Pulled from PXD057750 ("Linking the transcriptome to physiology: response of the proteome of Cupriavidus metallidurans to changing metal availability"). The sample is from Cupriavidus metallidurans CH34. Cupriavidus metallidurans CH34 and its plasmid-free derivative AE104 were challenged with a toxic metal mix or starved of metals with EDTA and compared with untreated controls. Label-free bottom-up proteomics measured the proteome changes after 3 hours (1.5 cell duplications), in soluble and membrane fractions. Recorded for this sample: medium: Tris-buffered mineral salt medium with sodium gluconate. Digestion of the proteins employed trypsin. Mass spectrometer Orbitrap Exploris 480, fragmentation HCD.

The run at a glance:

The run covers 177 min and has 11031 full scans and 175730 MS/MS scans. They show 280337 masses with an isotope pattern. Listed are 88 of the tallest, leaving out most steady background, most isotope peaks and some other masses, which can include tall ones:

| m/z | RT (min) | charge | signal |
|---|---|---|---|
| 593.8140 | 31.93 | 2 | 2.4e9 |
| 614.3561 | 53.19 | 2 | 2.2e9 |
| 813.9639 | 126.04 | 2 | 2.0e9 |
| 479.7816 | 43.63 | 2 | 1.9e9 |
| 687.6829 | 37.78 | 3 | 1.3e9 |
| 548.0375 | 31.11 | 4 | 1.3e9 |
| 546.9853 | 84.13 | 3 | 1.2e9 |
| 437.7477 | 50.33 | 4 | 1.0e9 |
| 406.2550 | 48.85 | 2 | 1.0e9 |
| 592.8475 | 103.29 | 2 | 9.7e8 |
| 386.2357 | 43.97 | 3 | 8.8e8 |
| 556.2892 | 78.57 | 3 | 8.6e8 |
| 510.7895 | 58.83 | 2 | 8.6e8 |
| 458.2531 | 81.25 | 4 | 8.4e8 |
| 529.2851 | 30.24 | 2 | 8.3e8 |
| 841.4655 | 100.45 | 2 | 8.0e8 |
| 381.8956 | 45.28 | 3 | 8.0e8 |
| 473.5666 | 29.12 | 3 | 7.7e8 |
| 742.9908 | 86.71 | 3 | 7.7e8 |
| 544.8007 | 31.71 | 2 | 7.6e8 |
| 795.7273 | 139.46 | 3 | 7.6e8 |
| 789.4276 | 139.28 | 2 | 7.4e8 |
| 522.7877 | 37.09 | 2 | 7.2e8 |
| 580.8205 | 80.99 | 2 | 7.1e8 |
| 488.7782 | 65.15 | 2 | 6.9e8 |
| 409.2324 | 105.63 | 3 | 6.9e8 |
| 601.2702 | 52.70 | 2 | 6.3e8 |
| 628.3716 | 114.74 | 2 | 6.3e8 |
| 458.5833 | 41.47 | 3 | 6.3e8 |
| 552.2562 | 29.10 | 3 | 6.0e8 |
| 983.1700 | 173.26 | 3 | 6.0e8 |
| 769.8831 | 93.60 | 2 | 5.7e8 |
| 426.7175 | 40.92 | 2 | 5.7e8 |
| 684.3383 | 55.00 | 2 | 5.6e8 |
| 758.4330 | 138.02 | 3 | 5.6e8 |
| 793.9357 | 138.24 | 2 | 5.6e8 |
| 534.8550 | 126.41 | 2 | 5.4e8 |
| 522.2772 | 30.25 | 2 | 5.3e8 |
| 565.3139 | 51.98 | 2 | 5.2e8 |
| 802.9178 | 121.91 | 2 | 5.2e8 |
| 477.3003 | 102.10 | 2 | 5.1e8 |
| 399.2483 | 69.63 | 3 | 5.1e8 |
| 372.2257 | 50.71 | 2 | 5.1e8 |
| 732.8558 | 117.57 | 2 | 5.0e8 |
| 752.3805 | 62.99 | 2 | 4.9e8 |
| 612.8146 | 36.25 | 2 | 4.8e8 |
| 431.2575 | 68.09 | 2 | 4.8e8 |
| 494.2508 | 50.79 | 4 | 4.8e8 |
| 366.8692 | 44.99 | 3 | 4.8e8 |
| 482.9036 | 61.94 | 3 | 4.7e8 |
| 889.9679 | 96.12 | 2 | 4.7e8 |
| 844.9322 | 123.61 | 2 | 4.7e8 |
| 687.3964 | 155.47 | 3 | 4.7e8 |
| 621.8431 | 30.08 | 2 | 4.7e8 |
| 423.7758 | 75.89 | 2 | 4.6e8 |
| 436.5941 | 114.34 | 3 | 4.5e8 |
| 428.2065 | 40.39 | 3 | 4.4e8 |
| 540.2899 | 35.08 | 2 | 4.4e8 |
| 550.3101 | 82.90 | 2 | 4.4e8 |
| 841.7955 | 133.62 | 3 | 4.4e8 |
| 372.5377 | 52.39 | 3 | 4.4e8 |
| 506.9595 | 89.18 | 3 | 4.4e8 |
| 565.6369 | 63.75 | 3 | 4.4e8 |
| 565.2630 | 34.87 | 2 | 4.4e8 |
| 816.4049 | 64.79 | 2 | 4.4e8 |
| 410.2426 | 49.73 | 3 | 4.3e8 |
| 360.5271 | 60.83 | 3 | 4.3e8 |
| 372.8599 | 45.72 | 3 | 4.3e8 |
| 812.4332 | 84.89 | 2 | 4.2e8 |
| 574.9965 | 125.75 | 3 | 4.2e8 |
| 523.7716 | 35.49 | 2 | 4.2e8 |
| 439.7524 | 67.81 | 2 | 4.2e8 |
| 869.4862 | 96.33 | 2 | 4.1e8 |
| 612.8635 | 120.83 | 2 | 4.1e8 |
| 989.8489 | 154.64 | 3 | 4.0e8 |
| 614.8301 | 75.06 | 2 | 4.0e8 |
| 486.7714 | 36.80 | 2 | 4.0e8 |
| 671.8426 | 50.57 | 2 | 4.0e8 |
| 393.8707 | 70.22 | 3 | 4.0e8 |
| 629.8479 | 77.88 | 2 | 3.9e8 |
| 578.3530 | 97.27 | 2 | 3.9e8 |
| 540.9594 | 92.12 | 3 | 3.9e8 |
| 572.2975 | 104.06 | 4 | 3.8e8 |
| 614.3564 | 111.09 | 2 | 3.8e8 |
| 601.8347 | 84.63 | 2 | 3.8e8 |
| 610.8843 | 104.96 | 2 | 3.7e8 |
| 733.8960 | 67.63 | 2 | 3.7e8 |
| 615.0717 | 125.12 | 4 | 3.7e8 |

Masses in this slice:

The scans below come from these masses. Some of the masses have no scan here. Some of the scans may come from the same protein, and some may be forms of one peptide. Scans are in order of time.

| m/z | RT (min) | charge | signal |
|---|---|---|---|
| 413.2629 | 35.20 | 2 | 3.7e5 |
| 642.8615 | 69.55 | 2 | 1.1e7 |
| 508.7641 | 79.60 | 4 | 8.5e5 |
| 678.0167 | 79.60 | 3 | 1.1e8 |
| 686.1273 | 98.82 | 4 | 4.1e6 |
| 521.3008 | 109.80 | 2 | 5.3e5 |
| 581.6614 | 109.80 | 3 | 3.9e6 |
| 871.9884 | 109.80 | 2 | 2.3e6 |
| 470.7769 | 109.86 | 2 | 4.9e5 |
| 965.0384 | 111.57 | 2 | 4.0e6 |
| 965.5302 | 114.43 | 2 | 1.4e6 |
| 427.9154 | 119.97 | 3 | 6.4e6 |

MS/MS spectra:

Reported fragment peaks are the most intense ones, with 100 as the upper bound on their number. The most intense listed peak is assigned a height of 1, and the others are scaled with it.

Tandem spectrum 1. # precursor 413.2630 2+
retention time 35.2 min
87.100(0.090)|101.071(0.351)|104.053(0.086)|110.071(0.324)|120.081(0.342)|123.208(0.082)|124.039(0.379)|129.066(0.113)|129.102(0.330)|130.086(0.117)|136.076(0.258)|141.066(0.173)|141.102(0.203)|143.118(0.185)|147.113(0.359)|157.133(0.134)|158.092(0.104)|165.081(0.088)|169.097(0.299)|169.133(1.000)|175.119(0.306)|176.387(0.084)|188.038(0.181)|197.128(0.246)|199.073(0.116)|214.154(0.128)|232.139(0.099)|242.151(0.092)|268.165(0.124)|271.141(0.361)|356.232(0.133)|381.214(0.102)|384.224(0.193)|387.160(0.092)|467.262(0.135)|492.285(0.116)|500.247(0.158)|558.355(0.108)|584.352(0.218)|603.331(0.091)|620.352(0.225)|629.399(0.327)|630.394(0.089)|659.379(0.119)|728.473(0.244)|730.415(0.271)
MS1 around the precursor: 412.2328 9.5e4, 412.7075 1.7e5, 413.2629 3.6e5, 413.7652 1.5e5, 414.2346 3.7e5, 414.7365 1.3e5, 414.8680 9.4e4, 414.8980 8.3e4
Peptide call: PVAAQLVK, confident, 98%
Source protein: ABC transporter, periplasmic substrate-binding protein (Rmet_1211, Q1LP29)
Assigned peaks: y1 at 147.11; y5 at 558.36; y6 at 629.40; y7 at 728.47; b2 at 197.13; b3 at 268.17; b5 at 467.26; y1-H2O at 129.10; y1-NH3 at 130.09; a2 at 169.13; internal VAA at 242.15; internal AAQ at 271.14; internal AAQL at 384.22; immonium Q at 101.07

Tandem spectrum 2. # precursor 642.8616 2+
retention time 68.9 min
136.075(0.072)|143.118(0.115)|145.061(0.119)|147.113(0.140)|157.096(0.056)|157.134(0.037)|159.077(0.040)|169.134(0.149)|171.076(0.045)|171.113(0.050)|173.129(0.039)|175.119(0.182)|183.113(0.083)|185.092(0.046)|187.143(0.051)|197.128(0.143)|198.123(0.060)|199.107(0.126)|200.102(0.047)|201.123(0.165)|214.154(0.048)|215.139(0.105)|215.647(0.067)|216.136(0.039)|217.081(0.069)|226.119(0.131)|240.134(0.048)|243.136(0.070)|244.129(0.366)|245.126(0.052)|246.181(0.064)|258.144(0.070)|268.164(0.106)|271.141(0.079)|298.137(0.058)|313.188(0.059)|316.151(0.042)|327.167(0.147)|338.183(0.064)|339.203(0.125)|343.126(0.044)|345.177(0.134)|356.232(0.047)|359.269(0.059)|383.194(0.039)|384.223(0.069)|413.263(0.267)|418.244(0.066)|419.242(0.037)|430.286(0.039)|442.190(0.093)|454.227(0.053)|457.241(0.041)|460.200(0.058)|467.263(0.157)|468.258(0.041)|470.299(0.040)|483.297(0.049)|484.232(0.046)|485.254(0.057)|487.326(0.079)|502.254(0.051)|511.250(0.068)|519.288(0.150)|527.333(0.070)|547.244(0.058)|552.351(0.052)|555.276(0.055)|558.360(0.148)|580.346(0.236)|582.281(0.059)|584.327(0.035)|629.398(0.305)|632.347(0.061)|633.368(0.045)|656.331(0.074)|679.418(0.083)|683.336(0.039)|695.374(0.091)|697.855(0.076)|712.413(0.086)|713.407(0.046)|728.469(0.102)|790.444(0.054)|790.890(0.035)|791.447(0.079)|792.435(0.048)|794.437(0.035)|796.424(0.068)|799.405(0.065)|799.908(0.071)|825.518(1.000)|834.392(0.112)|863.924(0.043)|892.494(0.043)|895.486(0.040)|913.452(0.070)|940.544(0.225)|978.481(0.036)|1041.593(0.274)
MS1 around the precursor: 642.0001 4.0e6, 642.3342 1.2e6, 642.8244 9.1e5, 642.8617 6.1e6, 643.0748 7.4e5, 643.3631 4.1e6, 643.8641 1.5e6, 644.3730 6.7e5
Against scan 1, the neutral mass is about 459.20 Da heavier. Recurring here: scan 1's y1, y5, y6 and y7. Shifted by that mass: that scan's b2 to 656.33 (b7 here).
Peptide call: SGVTDPVAAQLVK, confident, 99%
Source protein: ABC transporter, periplasmic substrate-binding protein (Rmet_1211, Q1LP29)
Assigned peaks: y1 at 147.11; y2 at 246.18; y3 at 359.27; y4 at 487.33; y5 at 558.36; y6 at 629.40; y7 at 728.47; y8 at 825.52; y8++ at 413.26; y9 at 940.54; y10 at 1041.59; b2 at 145.06; b3 at 244.13; b4 at 345.18; b5 at 460.20; b7 at 656.33; y4-NH3 at 470.30; b3-H2O at 226.12; b4-H2O at 327.17; b5-H2O at 442.19; a3 at 216.14; internal VA-CO at 143.12; internal GV at 157.10; internal PV-CO at 169.13; internal VA at 171.11; internal VT-CO at 173.13; internal VT-H2O at 183.11; internal PV at 197.13; internal AQ at 200.10; internal VT at 201.12; internal TD at 217.08; internal GVT-H2O at 240.13; internal GVT at 258.14; internal PVA at 268.16; internal AAQ at 271.14; internal VTD-H2O at 298.14; internal AQL at 313.19; internal VTD at 316.15; internal PVAA at 339.20; internal DPVA at 383.19; internal AAQL at 384.22; internal PVAAQ at 467.26; internal PVAAQL at 580.35

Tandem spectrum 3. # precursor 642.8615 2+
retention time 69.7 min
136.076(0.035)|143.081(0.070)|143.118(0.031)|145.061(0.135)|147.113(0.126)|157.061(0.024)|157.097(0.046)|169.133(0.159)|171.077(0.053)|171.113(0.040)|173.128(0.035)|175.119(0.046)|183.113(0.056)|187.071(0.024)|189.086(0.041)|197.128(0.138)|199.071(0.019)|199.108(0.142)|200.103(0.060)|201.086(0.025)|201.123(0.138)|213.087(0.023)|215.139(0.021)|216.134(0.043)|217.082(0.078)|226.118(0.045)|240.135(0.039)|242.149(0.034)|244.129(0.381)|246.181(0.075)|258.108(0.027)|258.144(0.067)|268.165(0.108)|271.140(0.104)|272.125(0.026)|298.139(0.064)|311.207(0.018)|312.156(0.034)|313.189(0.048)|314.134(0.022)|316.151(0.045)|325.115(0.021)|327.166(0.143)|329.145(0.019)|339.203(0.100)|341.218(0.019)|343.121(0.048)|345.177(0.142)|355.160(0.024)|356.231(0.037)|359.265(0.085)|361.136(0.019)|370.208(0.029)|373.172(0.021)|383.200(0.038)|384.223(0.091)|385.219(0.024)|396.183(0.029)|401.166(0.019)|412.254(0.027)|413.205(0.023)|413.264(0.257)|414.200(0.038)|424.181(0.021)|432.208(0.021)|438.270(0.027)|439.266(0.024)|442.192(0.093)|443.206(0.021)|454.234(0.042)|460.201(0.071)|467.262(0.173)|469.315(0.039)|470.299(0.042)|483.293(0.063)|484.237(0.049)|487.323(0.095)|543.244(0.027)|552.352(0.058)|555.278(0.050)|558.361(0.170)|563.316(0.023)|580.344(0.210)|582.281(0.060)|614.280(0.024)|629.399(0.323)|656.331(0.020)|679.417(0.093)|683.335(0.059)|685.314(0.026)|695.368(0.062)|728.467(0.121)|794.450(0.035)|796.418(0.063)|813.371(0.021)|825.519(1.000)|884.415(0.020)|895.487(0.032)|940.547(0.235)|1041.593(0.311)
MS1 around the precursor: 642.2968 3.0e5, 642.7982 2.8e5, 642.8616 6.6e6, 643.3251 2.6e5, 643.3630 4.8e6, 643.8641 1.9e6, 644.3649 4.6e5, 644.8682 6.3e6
Same precursor as scan 2. Recurring here: that scan's y4, y5, y6, y7, y8, y8++, y9 and y10.
Peptide call: SGVTDPVAAQLVK, confident, 99%
Source protein: ABC transporter, periplasmic substrate-binding protein (Rmet_1211, Q1LP29)
Assigned peaks: y1 at 147.11; y2 at 246.18; y3 at 359.27; y4 at 487.32; y5 at 558.36; y6 at 629.40; y7 at 728.47; y8 at 825.52; y8++ at 413.26; y9 at 940.55; y10 at 1041.59; b2 at 145.06; b3 at 244.13; b4 at 345.18; b5 at 460.20; b7 at 656.33; y4-H2O at 469.32; y4-NH3 at 470.30; b3-H2O at 226.12; b4-H2O at 327.17; b5-H2O at 442.19; a3 at 216.13; a5 at 432.21; internal AA at 143.08; internal VA-CO at 143.12; internal GV at 157.10; internal PV-CO at 169.13; internal VA at 171.11; internal VT-CO at 173.13; internal VT-H2O at 183.11; internal TD-CO at 189.09; internal PV at 197.13; internal TD-H2O at 199.07; internal AQ at 200.10; internal VT at 201.12; internal DP at 213.09; internal TD at 217.08; internal GVT-H2O at 240.14; internal QL at 242.15; internal GVT at 258.14; internal PVA at 268.17; internal AAQ at 271.14; internal VTD-H2O at 298.14; internal DPV at 312.16; internal AQL at 313.19; internal TDP at 314.13; internal VTD at 316.15; internal PVAA at 339.20; internal QLV at 341.22; internal VAAQ at 370.21; internal GVTD at 373.17; internal AAQL at 384.22; internal AQLV at 412.25; internal VTDP at 413.21; internal PVAAQ at 467.26; internal PVAAQL at 580.34

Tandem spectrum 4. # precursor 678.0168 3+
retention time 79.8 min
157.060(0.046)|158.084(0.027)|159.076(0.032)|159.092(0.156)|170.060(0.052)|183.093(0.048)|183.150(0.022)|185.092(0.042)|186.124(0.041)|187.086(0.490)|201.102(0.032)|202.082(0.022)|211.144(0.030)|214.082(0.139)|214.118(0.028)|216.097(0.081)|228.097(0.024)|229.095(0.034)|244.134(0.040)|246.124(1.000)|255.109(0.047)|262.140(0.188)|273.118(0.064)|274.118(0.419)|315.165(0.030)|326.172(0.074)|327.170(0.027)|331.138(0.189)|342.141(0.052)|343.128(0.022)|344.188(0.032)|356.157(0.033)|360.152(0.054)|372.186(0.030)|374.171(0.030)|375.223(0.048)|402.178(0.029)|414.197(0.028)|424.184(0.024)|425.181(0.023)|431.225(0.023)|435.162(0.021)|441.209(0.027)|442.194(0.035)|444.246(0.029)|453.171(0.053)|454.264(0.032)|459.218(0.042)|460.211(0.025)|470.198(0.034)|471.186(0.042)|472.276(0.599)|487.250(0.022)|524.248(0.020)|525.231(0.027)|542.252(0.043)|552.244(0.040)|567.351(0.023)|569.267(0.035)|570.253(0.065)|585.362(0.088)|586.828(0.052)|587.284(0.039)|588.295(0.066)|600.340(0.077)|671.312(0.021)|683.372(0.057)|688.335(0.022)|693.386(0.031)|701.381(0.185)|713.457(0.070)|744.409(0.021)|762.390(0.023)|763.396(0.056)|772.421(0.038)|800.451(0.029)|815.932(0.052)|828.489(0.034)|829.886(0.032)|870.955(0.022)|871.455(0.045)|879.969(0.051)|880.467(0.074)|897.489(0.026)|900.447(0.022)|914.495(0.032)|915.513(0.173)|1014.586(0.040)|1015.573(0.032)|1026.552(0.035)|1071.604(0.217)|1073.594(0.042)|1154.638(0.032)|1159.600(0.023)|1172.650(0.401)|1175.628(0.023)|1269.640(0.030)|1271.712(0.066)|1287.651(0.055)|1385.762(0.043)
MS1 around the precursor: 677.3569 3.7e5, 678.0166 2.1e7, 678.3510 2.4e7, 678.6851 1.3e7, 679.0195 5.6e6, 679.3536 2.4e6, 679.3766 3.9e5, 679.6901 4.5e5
Peptide call: SWGASGTNVTGVSDKLPLDK, confident, 99%
Source protein: ABC transporter, periplasmic substrate-binding protein (Rmet_1211, Q1LP29)
Assigned peaks: y2 at 262.14; y3 at 375.22; y4 at 472.28; y5 at 585.36; y6 at 713.46; y7 at 828.49; y8 at 915.51; y9 at 1014.59; y10 at 1071.60; y11 at 1172.65; y11++ at 586.83; y12 at 1271.71; y13 at 1385.76; y13++ at 693.39; y15++ at 772.42; y16++ at 815.93; y18++ at 879.97; b2 at 274.12; b3 at 331.14; b4 at 402.18; y4-H2O at 454.26; y5-H2O at 567.35; y11-H2O at 1154.64; y18-H2O++ at 870.96; y18-NH3++ at 871.46; a2 at 246.12; internal AS at 159.08; internal LP-CO at 183.15; internal NV-CO at 186.12; internal LP at 211.14; internal NV at 214.12; internal TN at 216.10; internal GTN-H2O at 255.11; internal GTN at 273.12; internal TNV at 315.17; internal PLD at 326.17; internal SGTN at 360.15; internal GTNV at 372.19; internal SDKL at 444.25; immonium W at 159.09; y18++ 13C at 880.47

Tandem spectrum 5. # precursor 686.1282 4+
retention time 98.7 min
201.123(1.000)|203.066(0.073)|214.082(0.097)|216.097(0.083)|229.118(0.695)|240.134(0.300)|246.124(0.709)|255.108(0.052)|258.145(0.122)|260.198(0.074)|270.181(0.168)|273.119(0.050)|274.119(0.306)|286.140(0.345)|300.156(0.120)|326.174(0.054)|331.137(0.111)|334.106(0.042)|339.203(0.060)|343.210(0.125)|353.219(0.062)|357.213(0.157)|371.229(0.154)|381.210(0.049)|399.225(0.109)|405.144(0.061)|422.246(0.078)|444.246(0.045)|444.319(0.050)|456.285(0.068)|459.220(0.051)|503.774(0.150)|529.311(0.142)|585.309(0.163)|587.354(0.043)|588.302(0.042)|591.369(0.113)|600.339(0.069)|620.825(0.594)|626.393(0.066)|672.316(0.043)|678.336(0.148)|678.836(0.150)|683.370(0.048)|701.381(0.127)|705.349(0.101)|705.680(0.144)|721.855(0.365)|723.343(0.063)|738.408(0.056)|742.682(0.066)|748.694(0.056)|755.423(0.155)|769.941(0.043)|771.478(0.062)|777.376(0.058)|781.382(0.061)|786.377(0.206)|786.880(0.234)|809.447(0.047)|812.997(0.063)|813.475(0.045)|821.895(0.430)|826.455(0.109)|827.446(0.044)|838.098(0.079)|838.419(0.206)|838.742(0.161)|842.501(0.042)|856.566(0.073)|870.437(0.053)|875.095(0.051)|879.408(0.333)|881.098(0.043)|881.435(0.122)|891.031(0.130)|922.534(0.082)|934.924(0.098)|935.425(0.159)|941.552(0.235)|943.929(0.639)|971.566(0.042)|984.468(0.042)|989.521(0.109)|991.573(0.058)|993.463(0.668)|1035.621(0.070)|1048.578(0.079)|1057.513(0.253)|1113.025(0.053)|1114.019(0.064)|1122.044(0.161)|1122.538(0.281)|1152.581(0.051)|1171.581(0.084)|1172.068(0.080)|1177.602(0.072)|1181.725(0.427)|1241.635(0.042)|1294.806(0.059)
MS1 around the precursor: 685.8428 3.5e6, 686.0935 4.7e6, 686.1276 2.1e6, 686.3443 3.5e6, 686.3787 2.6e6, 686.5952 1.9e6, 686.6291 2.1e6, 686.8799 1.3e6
Peptide call: SWGASGTNVTGVSDKLPLDK[Carbamidomethyl]QVALIK, doubtful, 35%
Source protein: ABC transporter, periplasmic substrate-binding protein (Rmet_1211, Q1LP29), if the peptide is right
Assigned peaks: y2 at 260.20; y4 at 444.32; y7 at 856.57; y10 at 1181.73; y10++ at 591.37; y11 at 1294.81; y14++ at 813.00; y16++ at 891.03; y17++ at 941.55; b2 at 274.12; b3 at 331.14; b24++ at 1241.64; a2 at 246.12

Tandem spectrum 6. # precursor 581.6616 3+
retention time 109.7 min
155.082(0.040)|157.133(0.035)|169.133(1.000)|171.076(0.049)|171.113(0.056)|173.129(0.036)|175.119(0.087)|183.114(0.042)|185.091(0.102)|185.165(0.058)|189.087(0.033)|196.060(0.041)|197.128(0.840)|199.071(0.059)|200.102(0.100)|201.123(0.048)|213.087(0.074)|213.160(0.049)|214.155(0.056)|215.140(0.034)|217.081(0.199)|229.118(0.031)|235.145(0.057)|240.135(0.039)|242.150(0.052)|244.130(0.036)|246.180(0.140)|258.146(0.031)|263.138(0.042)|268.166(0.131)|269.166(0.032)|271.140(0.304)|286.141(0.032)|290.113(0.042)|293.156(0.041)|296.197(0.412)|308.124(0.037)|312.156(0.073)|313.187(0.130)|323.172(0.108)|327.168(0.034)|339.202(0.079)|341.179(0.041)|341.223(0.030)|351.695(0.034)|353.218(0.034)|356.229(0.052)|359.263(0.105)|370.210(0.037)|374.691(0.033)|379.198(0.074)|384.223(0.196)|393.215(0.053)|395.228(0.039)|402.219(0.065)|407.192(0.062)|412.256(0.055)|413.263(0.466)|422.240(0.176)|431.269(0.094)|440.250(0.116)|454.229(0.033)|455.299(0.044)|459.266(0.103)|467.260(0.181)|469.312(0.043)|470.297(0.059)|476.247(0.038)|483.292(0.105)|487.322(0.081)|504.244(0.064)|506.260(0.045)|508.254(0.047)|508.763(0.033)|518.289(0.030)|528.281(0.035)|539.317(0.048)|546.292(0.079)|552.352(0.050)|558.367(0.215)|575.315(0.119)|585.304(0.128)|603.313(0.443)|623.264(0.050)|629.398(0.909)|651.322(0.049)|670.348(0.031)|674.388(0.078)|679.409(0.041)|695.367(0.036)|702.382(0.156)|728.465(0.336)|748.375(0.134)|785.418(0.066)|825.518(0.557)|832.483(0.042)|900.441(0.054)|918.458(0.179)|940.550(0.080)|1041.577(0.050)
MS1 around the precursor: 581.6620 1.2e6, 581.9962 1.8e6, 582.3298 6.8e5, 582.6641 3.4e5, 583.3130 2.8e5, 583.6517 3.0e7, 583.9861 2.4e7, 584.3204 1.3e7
Relative to scan 2, this peptide measures about 458.25 Da heavier. The peaks in common include scan 2's y3, y4, y5, y6, y7, y8, y8++ and y9. Shifted by that mass: that scan's b2 to 603.31 (b6 here), b3 to 702.38 (b7 here), b5 to 918.46 (b9 here).
Peptide call: PVVYSGVTDPVAAQLVK, confident, 99%
Source protein: ABC transporter, periplasmic substrate-binding protein (Rmet_1211, Q1LP29)
Assigned peaks: y2 at 246.18; y3 at 359.26; y4 at 487.32; y5 at 558.37; y6 at 629.40; y7 at 728.47; y8 at 825.52; y8++ at 413.26; y9 at 940.55; b2 at 197.13; b3 at 296.20; b5 at 546.29; b6 at 603.31; b7 at 702.38; b9 at 918.46; y4-H2O at 469.31; y4-NH3 at 470.30; b5-H2O at 528.28; b6-H2O at 585.30; b8-H2O at 785.42; b9-H2O at 900.44; a2 at 169.13; a6 at 575.32; a7 at 674.39; internal VA at 171.11; internal VT-CO at 173.13; internal VT-H2O at 183.11; internal DP-CO at 185.09; internal LV-CO at 185.17; internal TD-CO at 189.09; internal TD-H2O at 199.07; internal AQ at 200.10; internal VT at 201.12; internal DP at 213.09; internal LV at 213.16; internal QL-CO at 214.16; internal TD at 217.08; internal VY-CO at 235.15; internal GVT-H2O at 240.14; internal QL at 242.15; internal SGV at 244.13; internal GVT at 258.15; internal VY at 263.14; internal PVA at 268.17; internal AAQ at 271.14; internal YSG-H2O at 290.11; internal YSG at 308.12; internal DPV at 312.16; internal AQL at 313.19; internal PVAA at 339.20; internal VAAQ at 370.21; internal AAQL at 384.22; internal VYSG at 407.19; internal AQLV at 412.26; internal PVAAQ at 467.26

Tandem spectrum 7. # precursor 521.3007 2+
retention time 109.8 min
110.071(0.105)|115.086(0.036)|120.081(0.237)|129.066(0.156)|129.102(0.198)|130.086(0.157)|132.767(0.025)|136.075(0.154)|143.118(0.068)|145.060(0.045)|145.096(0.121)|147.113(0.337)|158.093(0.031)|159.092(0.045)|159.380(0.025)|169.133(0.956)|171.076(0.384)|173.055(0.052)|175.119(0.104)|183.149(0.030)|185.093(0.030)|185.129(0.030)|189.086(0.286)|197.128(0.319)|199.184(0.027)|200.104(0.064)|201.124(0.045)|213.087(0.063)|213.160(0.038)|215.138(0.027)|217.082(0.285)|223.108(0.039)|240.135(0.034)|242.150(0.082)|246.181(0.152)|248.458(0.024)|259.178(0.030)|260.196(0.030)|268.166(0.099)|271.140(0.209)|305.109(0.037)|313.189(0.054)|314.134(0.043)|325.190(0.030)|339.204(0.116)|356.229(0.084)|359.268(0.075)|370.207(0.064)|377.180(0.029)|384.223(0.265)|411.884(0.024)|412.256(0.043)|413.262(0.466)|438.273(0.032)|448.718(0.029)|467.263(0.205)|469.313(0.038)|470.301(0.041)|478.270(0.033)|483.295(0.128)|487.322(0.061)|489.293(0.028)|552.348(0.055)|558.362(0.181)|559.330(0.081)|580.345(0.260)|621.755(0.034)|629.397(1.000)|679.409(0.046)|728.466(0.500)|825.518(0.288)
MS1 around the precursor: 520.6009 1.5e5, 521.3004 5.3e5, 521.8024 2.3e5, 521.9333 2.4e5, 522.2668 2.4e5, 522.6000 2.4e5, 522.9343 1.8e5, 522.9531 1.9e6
Against scan 1, this peptide measures about 216.08 Da heavier. Shared peaks include scan 1's y1, y5, y6 and y7.
Peptide call: TDPVAAQLVK, confident, 99%
Source protein: ABC transporter, periplasmic substrate-binding protein (Rmet_1211, Q1LP29)
Assigned peaks: y1 at 147.11; y2 at 246.18; y3 at 359.27; y4 at 487.32; y5 at 558.36; y6 at 629.40; y7 at 728.47; y8 at 825.52; y8++ at 413.26; b2 at 217.08; b3 at 314.13; y1-H2O at 129.10; y1-NH3 at 130.09; y4-H2O at 469.31; y4-NH3 at 470.30; a2 at 189.09; internal PV-CO at 169.13; internal DP-CO at 185.09; internal PV at 197.13; internal AQ at 200.10; internal DP at 213.09; internal LV at 213.16; internal QL at 242.15; internal PVA at 268.17; internal AAQ at 271.14; internal AQL at 313.19; internal PVAA at 339.20; internal VAAQ at 370.21; internal AAQL at 384.22; internal AQLV at 412.26; internal PVAAQ at 467.26; internal PVAAQL at 580.35

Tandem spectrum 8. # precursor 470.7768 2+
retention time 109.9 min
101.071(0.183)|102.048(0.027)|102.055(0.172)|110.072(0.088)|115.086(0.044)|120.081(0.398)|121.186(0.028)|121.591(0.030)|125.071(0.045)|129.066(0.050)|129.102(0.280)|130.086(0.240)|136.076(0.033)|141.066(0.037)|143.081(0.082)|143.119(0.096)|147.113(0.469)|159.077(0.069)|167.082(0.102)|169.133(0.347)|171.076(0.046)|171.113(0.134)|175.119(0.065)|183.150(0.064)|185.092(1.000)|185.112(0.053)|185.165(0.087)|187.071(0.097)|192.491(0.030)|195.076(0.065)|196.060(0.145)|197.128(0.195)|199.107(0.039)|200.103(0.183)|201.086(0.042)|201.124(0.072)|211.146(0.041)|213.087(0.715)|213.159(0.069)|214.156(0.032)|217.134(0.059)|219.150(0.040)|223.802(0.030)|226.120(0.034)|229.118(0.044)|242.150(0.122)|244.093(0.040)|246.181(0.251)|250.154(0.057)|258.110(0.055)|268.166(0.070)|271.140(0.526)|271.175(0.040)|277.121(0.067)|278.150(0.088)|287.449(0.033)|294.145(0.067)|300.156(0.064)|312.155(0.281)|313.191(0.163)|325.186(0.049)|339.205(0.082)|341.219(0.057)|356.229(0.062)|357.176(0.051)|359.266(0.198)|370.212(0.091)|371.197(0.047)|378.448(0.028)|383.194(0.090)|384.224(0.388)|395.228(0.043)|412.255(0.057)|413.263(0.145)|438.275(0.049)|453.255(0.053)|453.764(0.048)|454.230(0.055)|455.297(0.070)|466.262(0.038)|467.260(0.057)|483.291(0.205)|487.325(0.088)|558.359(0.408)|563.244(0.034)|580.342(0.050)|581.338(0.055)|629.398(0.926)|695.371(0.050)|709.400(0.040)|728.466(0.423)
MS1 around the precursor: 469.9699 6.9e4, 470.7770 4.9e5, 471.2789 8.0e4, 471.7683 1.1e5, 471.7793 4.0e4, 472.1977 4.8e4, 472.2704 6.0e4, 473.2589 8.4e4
Against scan 7, this peptide measures about 101.05 Da lighter. Shared peaks include scan 7's y1, y2, y3, y4, y5, y6, y7 and y8++. Shifted by that mass: that scan's b3 to 213.09 (b2 here).
Peptide call: DPVAAQLVK, confident, 99%
Source protein: ABC transporter, periplasmic substrate-binding protein (Rmet_1211, Q1LP29)
Assigned peaks: y1 at 147.11; y2 at 246.18; y3 at 359.27; y4 at 487.33; y5 at 558.36; y6 at 629.40; y7 at 728.47; y8++ at 413.26; b2 at 213.09; b3 at 312.16; b4 at 383.19; b5 at 454.23; b7 at 695.37; y1-H2O at 129.10; y1-NH3 at 130.09; b2-H2O at 195.08; b3-H2O at 294.15; a2 at 185.09; internal AA-CO at 115.09; internal AA at 143.08; internal VA-CO at 143.12; internal PV-CO at 169.13; internal VA at 171.11; internal LV-CO at 185.17; internal PV at 197.13; internal AQ at 200.10; internal LV at 213.16; internal QL-CO at 214.16; internal QL at 242.15; internal PVA at 268.17; internal AAQ at 271.14; internal PVAA at 339.21; internal QLV at 341.22; internal AAQL at 384.22; internal AQLV at 412.26; internal PVAAQ at 467.26; internal PVAAQL at 580.34; immonium Q at 101.07

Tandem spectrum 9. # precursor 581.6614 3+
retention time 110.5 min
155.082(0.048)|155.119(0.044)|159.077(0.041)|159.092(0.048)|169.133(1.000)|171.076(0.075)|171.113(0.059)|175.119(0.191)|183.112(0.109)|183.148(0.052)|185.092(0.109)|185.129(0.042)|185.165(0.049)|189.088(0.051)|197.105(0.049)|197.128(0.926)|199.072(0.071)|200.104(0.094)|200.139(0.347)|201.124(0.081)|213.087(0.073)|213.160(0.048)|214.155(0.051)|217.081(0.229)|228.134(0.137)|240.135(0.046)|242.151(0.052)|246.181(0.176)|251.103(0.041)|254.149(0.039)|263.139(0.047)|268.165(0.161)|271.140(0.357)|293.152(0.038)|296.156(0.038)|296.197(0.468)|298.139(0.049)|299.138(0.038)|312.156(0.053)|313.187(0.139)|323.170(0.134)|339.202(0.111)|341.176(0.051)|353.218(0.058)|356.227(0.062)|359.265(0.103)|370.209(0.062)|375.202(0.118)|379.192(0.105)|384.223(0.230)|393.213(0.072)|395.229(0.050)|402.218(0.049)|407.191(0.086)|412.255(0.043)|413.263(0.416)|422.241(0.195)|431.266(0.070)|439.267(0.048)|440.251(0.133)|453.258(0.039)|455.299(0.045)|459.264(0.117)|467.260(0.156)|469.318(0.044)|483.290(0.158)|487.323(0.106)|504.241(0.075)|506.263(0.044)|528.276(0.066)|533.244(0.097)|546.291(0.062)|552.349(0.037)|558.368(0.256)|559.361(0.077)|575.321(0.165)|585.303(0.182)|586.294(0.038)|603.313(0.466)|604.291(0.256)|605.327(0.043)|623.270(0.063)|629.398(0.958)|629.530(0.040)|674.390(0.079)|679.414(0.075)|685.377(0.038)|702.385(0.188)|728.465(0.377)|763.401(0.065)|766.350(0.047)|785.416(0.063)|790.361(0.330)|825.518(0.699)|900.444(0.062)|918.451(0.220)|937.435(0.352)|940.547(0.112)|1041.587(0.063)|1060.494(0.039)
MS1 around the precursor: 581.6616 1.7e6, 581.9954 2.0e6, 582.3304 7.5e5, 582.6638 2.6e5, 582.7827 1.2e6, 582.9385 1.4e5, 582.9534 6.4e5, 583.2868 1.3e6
Same precursor as scan 6. Shared peaks include scan 6's y2, y3, y4, y6, y7, y8, y8++ and y9.
Peptide call: PVVYSGVTDPVAAQLVK, confident, 99%
Source protein: ABC transporter, periplasmic substrate-binding protein (Rmet_1211, Q1LP29)
Assigned peaks: y2 at 246.18; y3 at 359.27; y4 at 487.32; y6 at 629.40; y7 at 728.47; y8 at 825.52; y8++ at 413.26; y9 at 940.55; y10 at 1041.59; b2 at 197.13; b3 at 296.20; b4 at 459.26; b5 at 546.29; b6 at 603.31; b7 at 702.39; b9 at 918.45; y7-NH3++ at 356.23; b5-H2O at 528.28; b6-H2O at 585.30; b8-H2O at 785.42; b9-H2O at 900.44; a2 at 169.13; a4 at 431.27; a6 at 575.32; a7 at 674.39; internal VA at 171.11; internal VT-H2O at 183.11; internal DP-CO at 185.09; internal LV-CO at 185.17; internal TD-CO at 189.09; internal TD-H2O at 199.07; internal AQ at 200.10; internal VT at 201.12; internal DP at 213.09; internal LV at 213.16; internal QL-CO at 214.16; internal TD at 217.08; internal QL at 242.15; internal YS at 251.10; internal VY at 263.14; internal PVA at 268.17; internal AAQ at 271.14; internal DPV at 312.16; internal AQL at 313.19; internal PVAA at 339.20; internal VAAQ at 370.21; internal AAQL at 384.22; internal VYSG at 407.19; internal AQLV at 412.26; internal PVAAQ at 467.26

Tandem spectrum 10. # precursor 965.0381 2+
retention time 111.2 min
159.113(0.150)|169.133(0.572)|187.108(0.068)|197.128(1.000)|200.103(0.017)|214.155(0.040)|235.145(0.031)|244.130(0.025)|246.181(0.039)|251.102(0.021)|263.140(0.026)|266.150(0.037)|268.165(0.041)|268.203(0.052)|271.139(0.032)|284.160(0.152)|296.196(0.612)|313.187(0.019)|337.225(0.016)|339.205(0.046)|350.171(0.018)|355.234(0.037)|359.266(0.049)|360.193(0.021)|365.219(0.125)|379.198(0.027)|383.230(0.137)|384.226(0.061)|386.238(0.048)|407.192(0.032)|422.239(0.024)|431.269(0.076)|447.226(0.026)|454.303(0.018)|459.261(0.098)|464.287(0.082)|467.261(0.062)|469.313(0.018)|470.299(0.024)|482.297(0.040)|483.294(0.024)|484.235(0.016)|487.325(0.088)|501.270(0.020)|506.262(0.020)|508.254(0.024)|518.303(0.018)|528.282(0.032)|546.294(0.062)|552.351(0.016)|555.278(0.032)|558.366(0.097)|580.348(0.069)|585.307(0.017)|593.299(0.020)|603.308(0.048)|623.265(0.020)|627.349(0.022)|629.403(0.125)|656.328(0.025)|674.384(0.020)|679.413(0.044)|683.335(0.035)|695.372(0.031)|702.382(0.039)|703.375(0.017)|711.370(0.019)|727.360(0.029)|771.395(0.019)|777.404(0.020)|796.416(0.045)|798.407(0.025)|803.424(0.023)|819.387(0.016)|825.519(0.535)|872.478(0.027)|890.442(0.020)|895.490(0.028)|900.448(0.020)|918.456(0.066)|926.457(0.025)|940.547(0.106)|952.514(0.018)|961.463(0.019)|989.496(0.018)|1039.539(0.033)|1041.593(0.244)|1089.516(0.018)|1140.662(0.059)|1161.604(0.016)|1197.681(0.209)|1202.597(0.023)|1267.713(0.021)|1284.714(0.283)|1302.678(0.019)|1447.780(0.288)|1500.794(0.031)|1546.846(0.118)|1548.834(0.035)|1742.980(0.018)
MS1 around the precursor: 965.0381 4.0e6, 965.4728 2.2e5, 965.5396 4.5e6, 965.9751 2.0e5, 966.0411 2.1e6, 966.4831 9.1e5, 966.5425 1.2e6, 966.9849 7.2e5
Against scan 6, this peptide measures about 186.10 Da heavier. Shared peaks include that scan's y2, y3, y4, y5, y6, y8 and y9. Shifted by that mass: that scan's b2 to 383.23 (b4 here), b3 to 482.30 (b5 here).
Peptide call: SVPVVYSGVTDPVAAQLVK, confident, 99%
Source protein: ABC transporter, periplasmic substrate-binding protein (Rmet_1211, Q1LP29)
Assigned peaks: y2 at 246.18; y3 at 359.27; y4 at 487.33; y5 at 558.37; y6 at 629.40; y8 at 825.52; y9 at 940.55; y10 at 1041.59; y11 at 1140.66; y12 at 1197.68; y13 at 1284.71; y14 at 1447.78; y15 at 1546.85; y17 at 1742.98; b2 at 187.11; b3 at 284.16; b4 at 383.23; b5 at 482.30; y4-H2O at 469.31; y4-NH3 at 470.30; b3-H2O at 266.15; b4-H2O at 365.22; b5-H2O at 464.29; b6-H2O at 627.35; a2 at 159.11; a4 at 355.23; a5 at 454.30; internal VP-CO at 169.13; internal VP at 197.13; internal AQ at 200.10; internal VY-CO at 235.15; internal SGV at 244.13; internal YS at 251.10; internal VY at 263.14; internal PVA at 268.17; internal AAQ at 271.14; internal VPV at 296.20; internal AQL at 313.19; internal PVAA at 339.21; internal VYS at 350.17; internal AAQL at 384.23; internal VYSG at 407.19; internal PVVY at 459.26; internal PVAAQ at 467.26; internal PVVYS at 546.29; internal PVAAQL at 580.35

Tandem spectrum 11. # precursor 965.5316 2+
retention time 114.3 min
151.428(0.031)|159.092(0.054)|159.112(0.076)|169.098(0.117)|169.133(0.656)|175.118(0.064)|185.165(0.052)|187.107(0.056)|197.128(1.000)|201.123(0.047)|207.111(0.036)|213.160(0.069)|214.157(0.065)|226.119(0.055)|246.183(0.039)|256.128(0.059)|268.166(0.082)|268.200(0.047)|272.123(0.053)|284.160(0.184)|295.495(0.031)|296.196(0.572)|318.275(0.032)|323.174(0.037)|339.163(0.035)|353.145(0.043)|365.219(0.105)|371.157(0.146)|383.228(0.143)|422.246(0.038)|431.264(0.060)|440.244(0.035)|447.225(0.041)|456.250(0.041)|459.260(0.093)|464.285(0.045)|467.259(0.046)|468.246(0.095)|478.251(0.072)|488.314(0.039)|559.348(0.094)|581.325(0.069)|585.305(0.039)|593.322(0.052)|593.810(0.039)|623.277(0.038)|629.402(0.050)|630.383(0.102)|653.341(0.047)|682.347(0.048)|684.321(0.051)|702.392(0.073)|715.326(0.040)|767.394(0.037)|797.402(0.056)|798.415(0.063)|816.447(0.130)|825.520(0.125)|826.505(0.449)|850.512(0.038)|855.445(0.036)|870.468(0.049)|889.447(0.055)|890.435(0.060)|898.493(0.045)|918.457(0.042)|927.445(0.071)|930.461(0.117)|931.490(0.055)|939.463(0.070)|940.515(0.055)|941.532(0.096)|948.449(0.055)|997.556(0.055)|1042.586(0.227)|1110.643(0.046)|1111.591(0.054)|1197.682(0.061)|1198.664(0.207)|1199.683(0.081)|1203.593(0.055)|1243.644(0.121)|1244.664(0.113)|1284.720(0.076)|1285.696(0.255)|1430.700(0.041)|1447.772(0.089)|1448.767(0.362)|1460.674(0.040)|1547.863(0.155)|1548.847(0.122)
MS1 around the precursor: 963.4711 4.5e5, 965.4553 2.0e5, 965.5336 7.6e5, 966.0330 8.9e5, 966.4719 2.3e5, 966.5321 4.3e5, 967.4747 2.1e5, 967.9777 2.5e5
Compared with scan 10, the neutral mass is about 0.99 Da heavier. Shared peaks include that scan's b2, b3, b4 and y2. Shifted by that mass: that scan's y4 to 488.31, y5 to 559.35, y6 to 630.38, y8 to 826.51, y9 to 941.53.
Peptide call: SVPVVYSGVTDPVAAQ[Deamidated]LVK, fairly confident, 95%
Source protein: ABC transporter, periplasmic substrate-binding protein (Rmet_1211, Q1LP29)
Assigned peaks: y2 at 246.18; y4 at 488.31; y5 at 559.35; y6 at 630.38; y8 at 826.51; y9 at 941.53; y10 at 1042.59; y12 at 1198.66; y13 at 1285.70; y14 at 1448.77; b2 at 187.11; b3 at 284.16; b4 at 383.23; b2-H2O at 169.10; b4-H2O at 365.22; b5-H2O at 464.29; b9-H2O at 870.47; a2 at 159.11; internal PVA at 268.17; internal AAQ[Deamidated] at 272.12; internal VPV at 296.20; internal PVVY at 459.26; internal PVAAQ[Deamidated] at 468.25

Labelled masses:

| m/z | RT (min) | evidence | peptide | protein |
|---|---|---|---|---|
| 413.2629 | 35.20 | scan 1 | PVAAQLVK | ABC transporter, periplasmic substrate-binding protein (Q1LP29) |
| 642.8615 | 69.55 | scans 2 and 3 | SGVTDPVAAQLVK | ABC transporter, periplasmic substrate-binding protein (Q1LP29) |
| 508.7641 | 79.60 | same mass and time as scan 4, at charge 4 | SWGASGTNVTGVSDKLPLDK | ABC transporter, periplasmic substrate-binding protein (Q1LP29) |
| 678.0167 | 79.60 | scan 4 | SWGASGTNVTGVSDKLPLDK | ABC transporter, periplasmic substrate-binding protein (Q1LP29) |
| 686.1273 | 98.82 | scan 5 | SWGASGTNVTGVSDKLPLDK[Carbamidomethyl]QVALIK (only a guess) | ABC transporter, periplasmic substrate-binding protein (Q1LP29), if the peptide is right |
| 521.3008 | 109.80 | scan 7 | TDPVAAQLVK | ABC transporter, periplasmic substrate-binding protein (Q1LP29) |
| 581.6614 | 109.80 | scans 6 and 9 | PVVYSGVTDPVAAQLVK | ABC transporter, periplasmic substrate-binding protein (Q1LP29) |
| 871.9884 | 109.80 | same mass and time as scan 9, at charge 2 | PVVYSGVTDPVAAQLVK | ABC transporter, periplasmic substrate-binding protein (Q1LP29) |
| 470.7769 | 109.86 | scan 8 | DPVAAQLVK | ABC transporter, periplasmic substrate-binding protein (Q1LP29) |
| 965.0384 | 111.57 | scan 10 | SVPVVYSGVTDPVAAQLVK | ABC transporter, periplasmic substrate-binding protein (Q1LP29) |
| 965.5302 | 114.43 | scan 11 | SVPVVYSGVTDPVAAQ[Deamidated]LVK | ABC transporter, periplasmic substrate-binding protein (Q1LP29) |
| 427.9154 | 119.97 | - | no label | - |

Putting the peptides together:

- Scans 1, 2, 3, 4, 6, 7, 8, 9, 10 and 11: 7 peptides of ABC transporter, periplasmic substrate-binding protein (Rmet_1211, Q1LP29). These scans cover residues 110-148 of its 323 residues. Scan 5 may belong here too.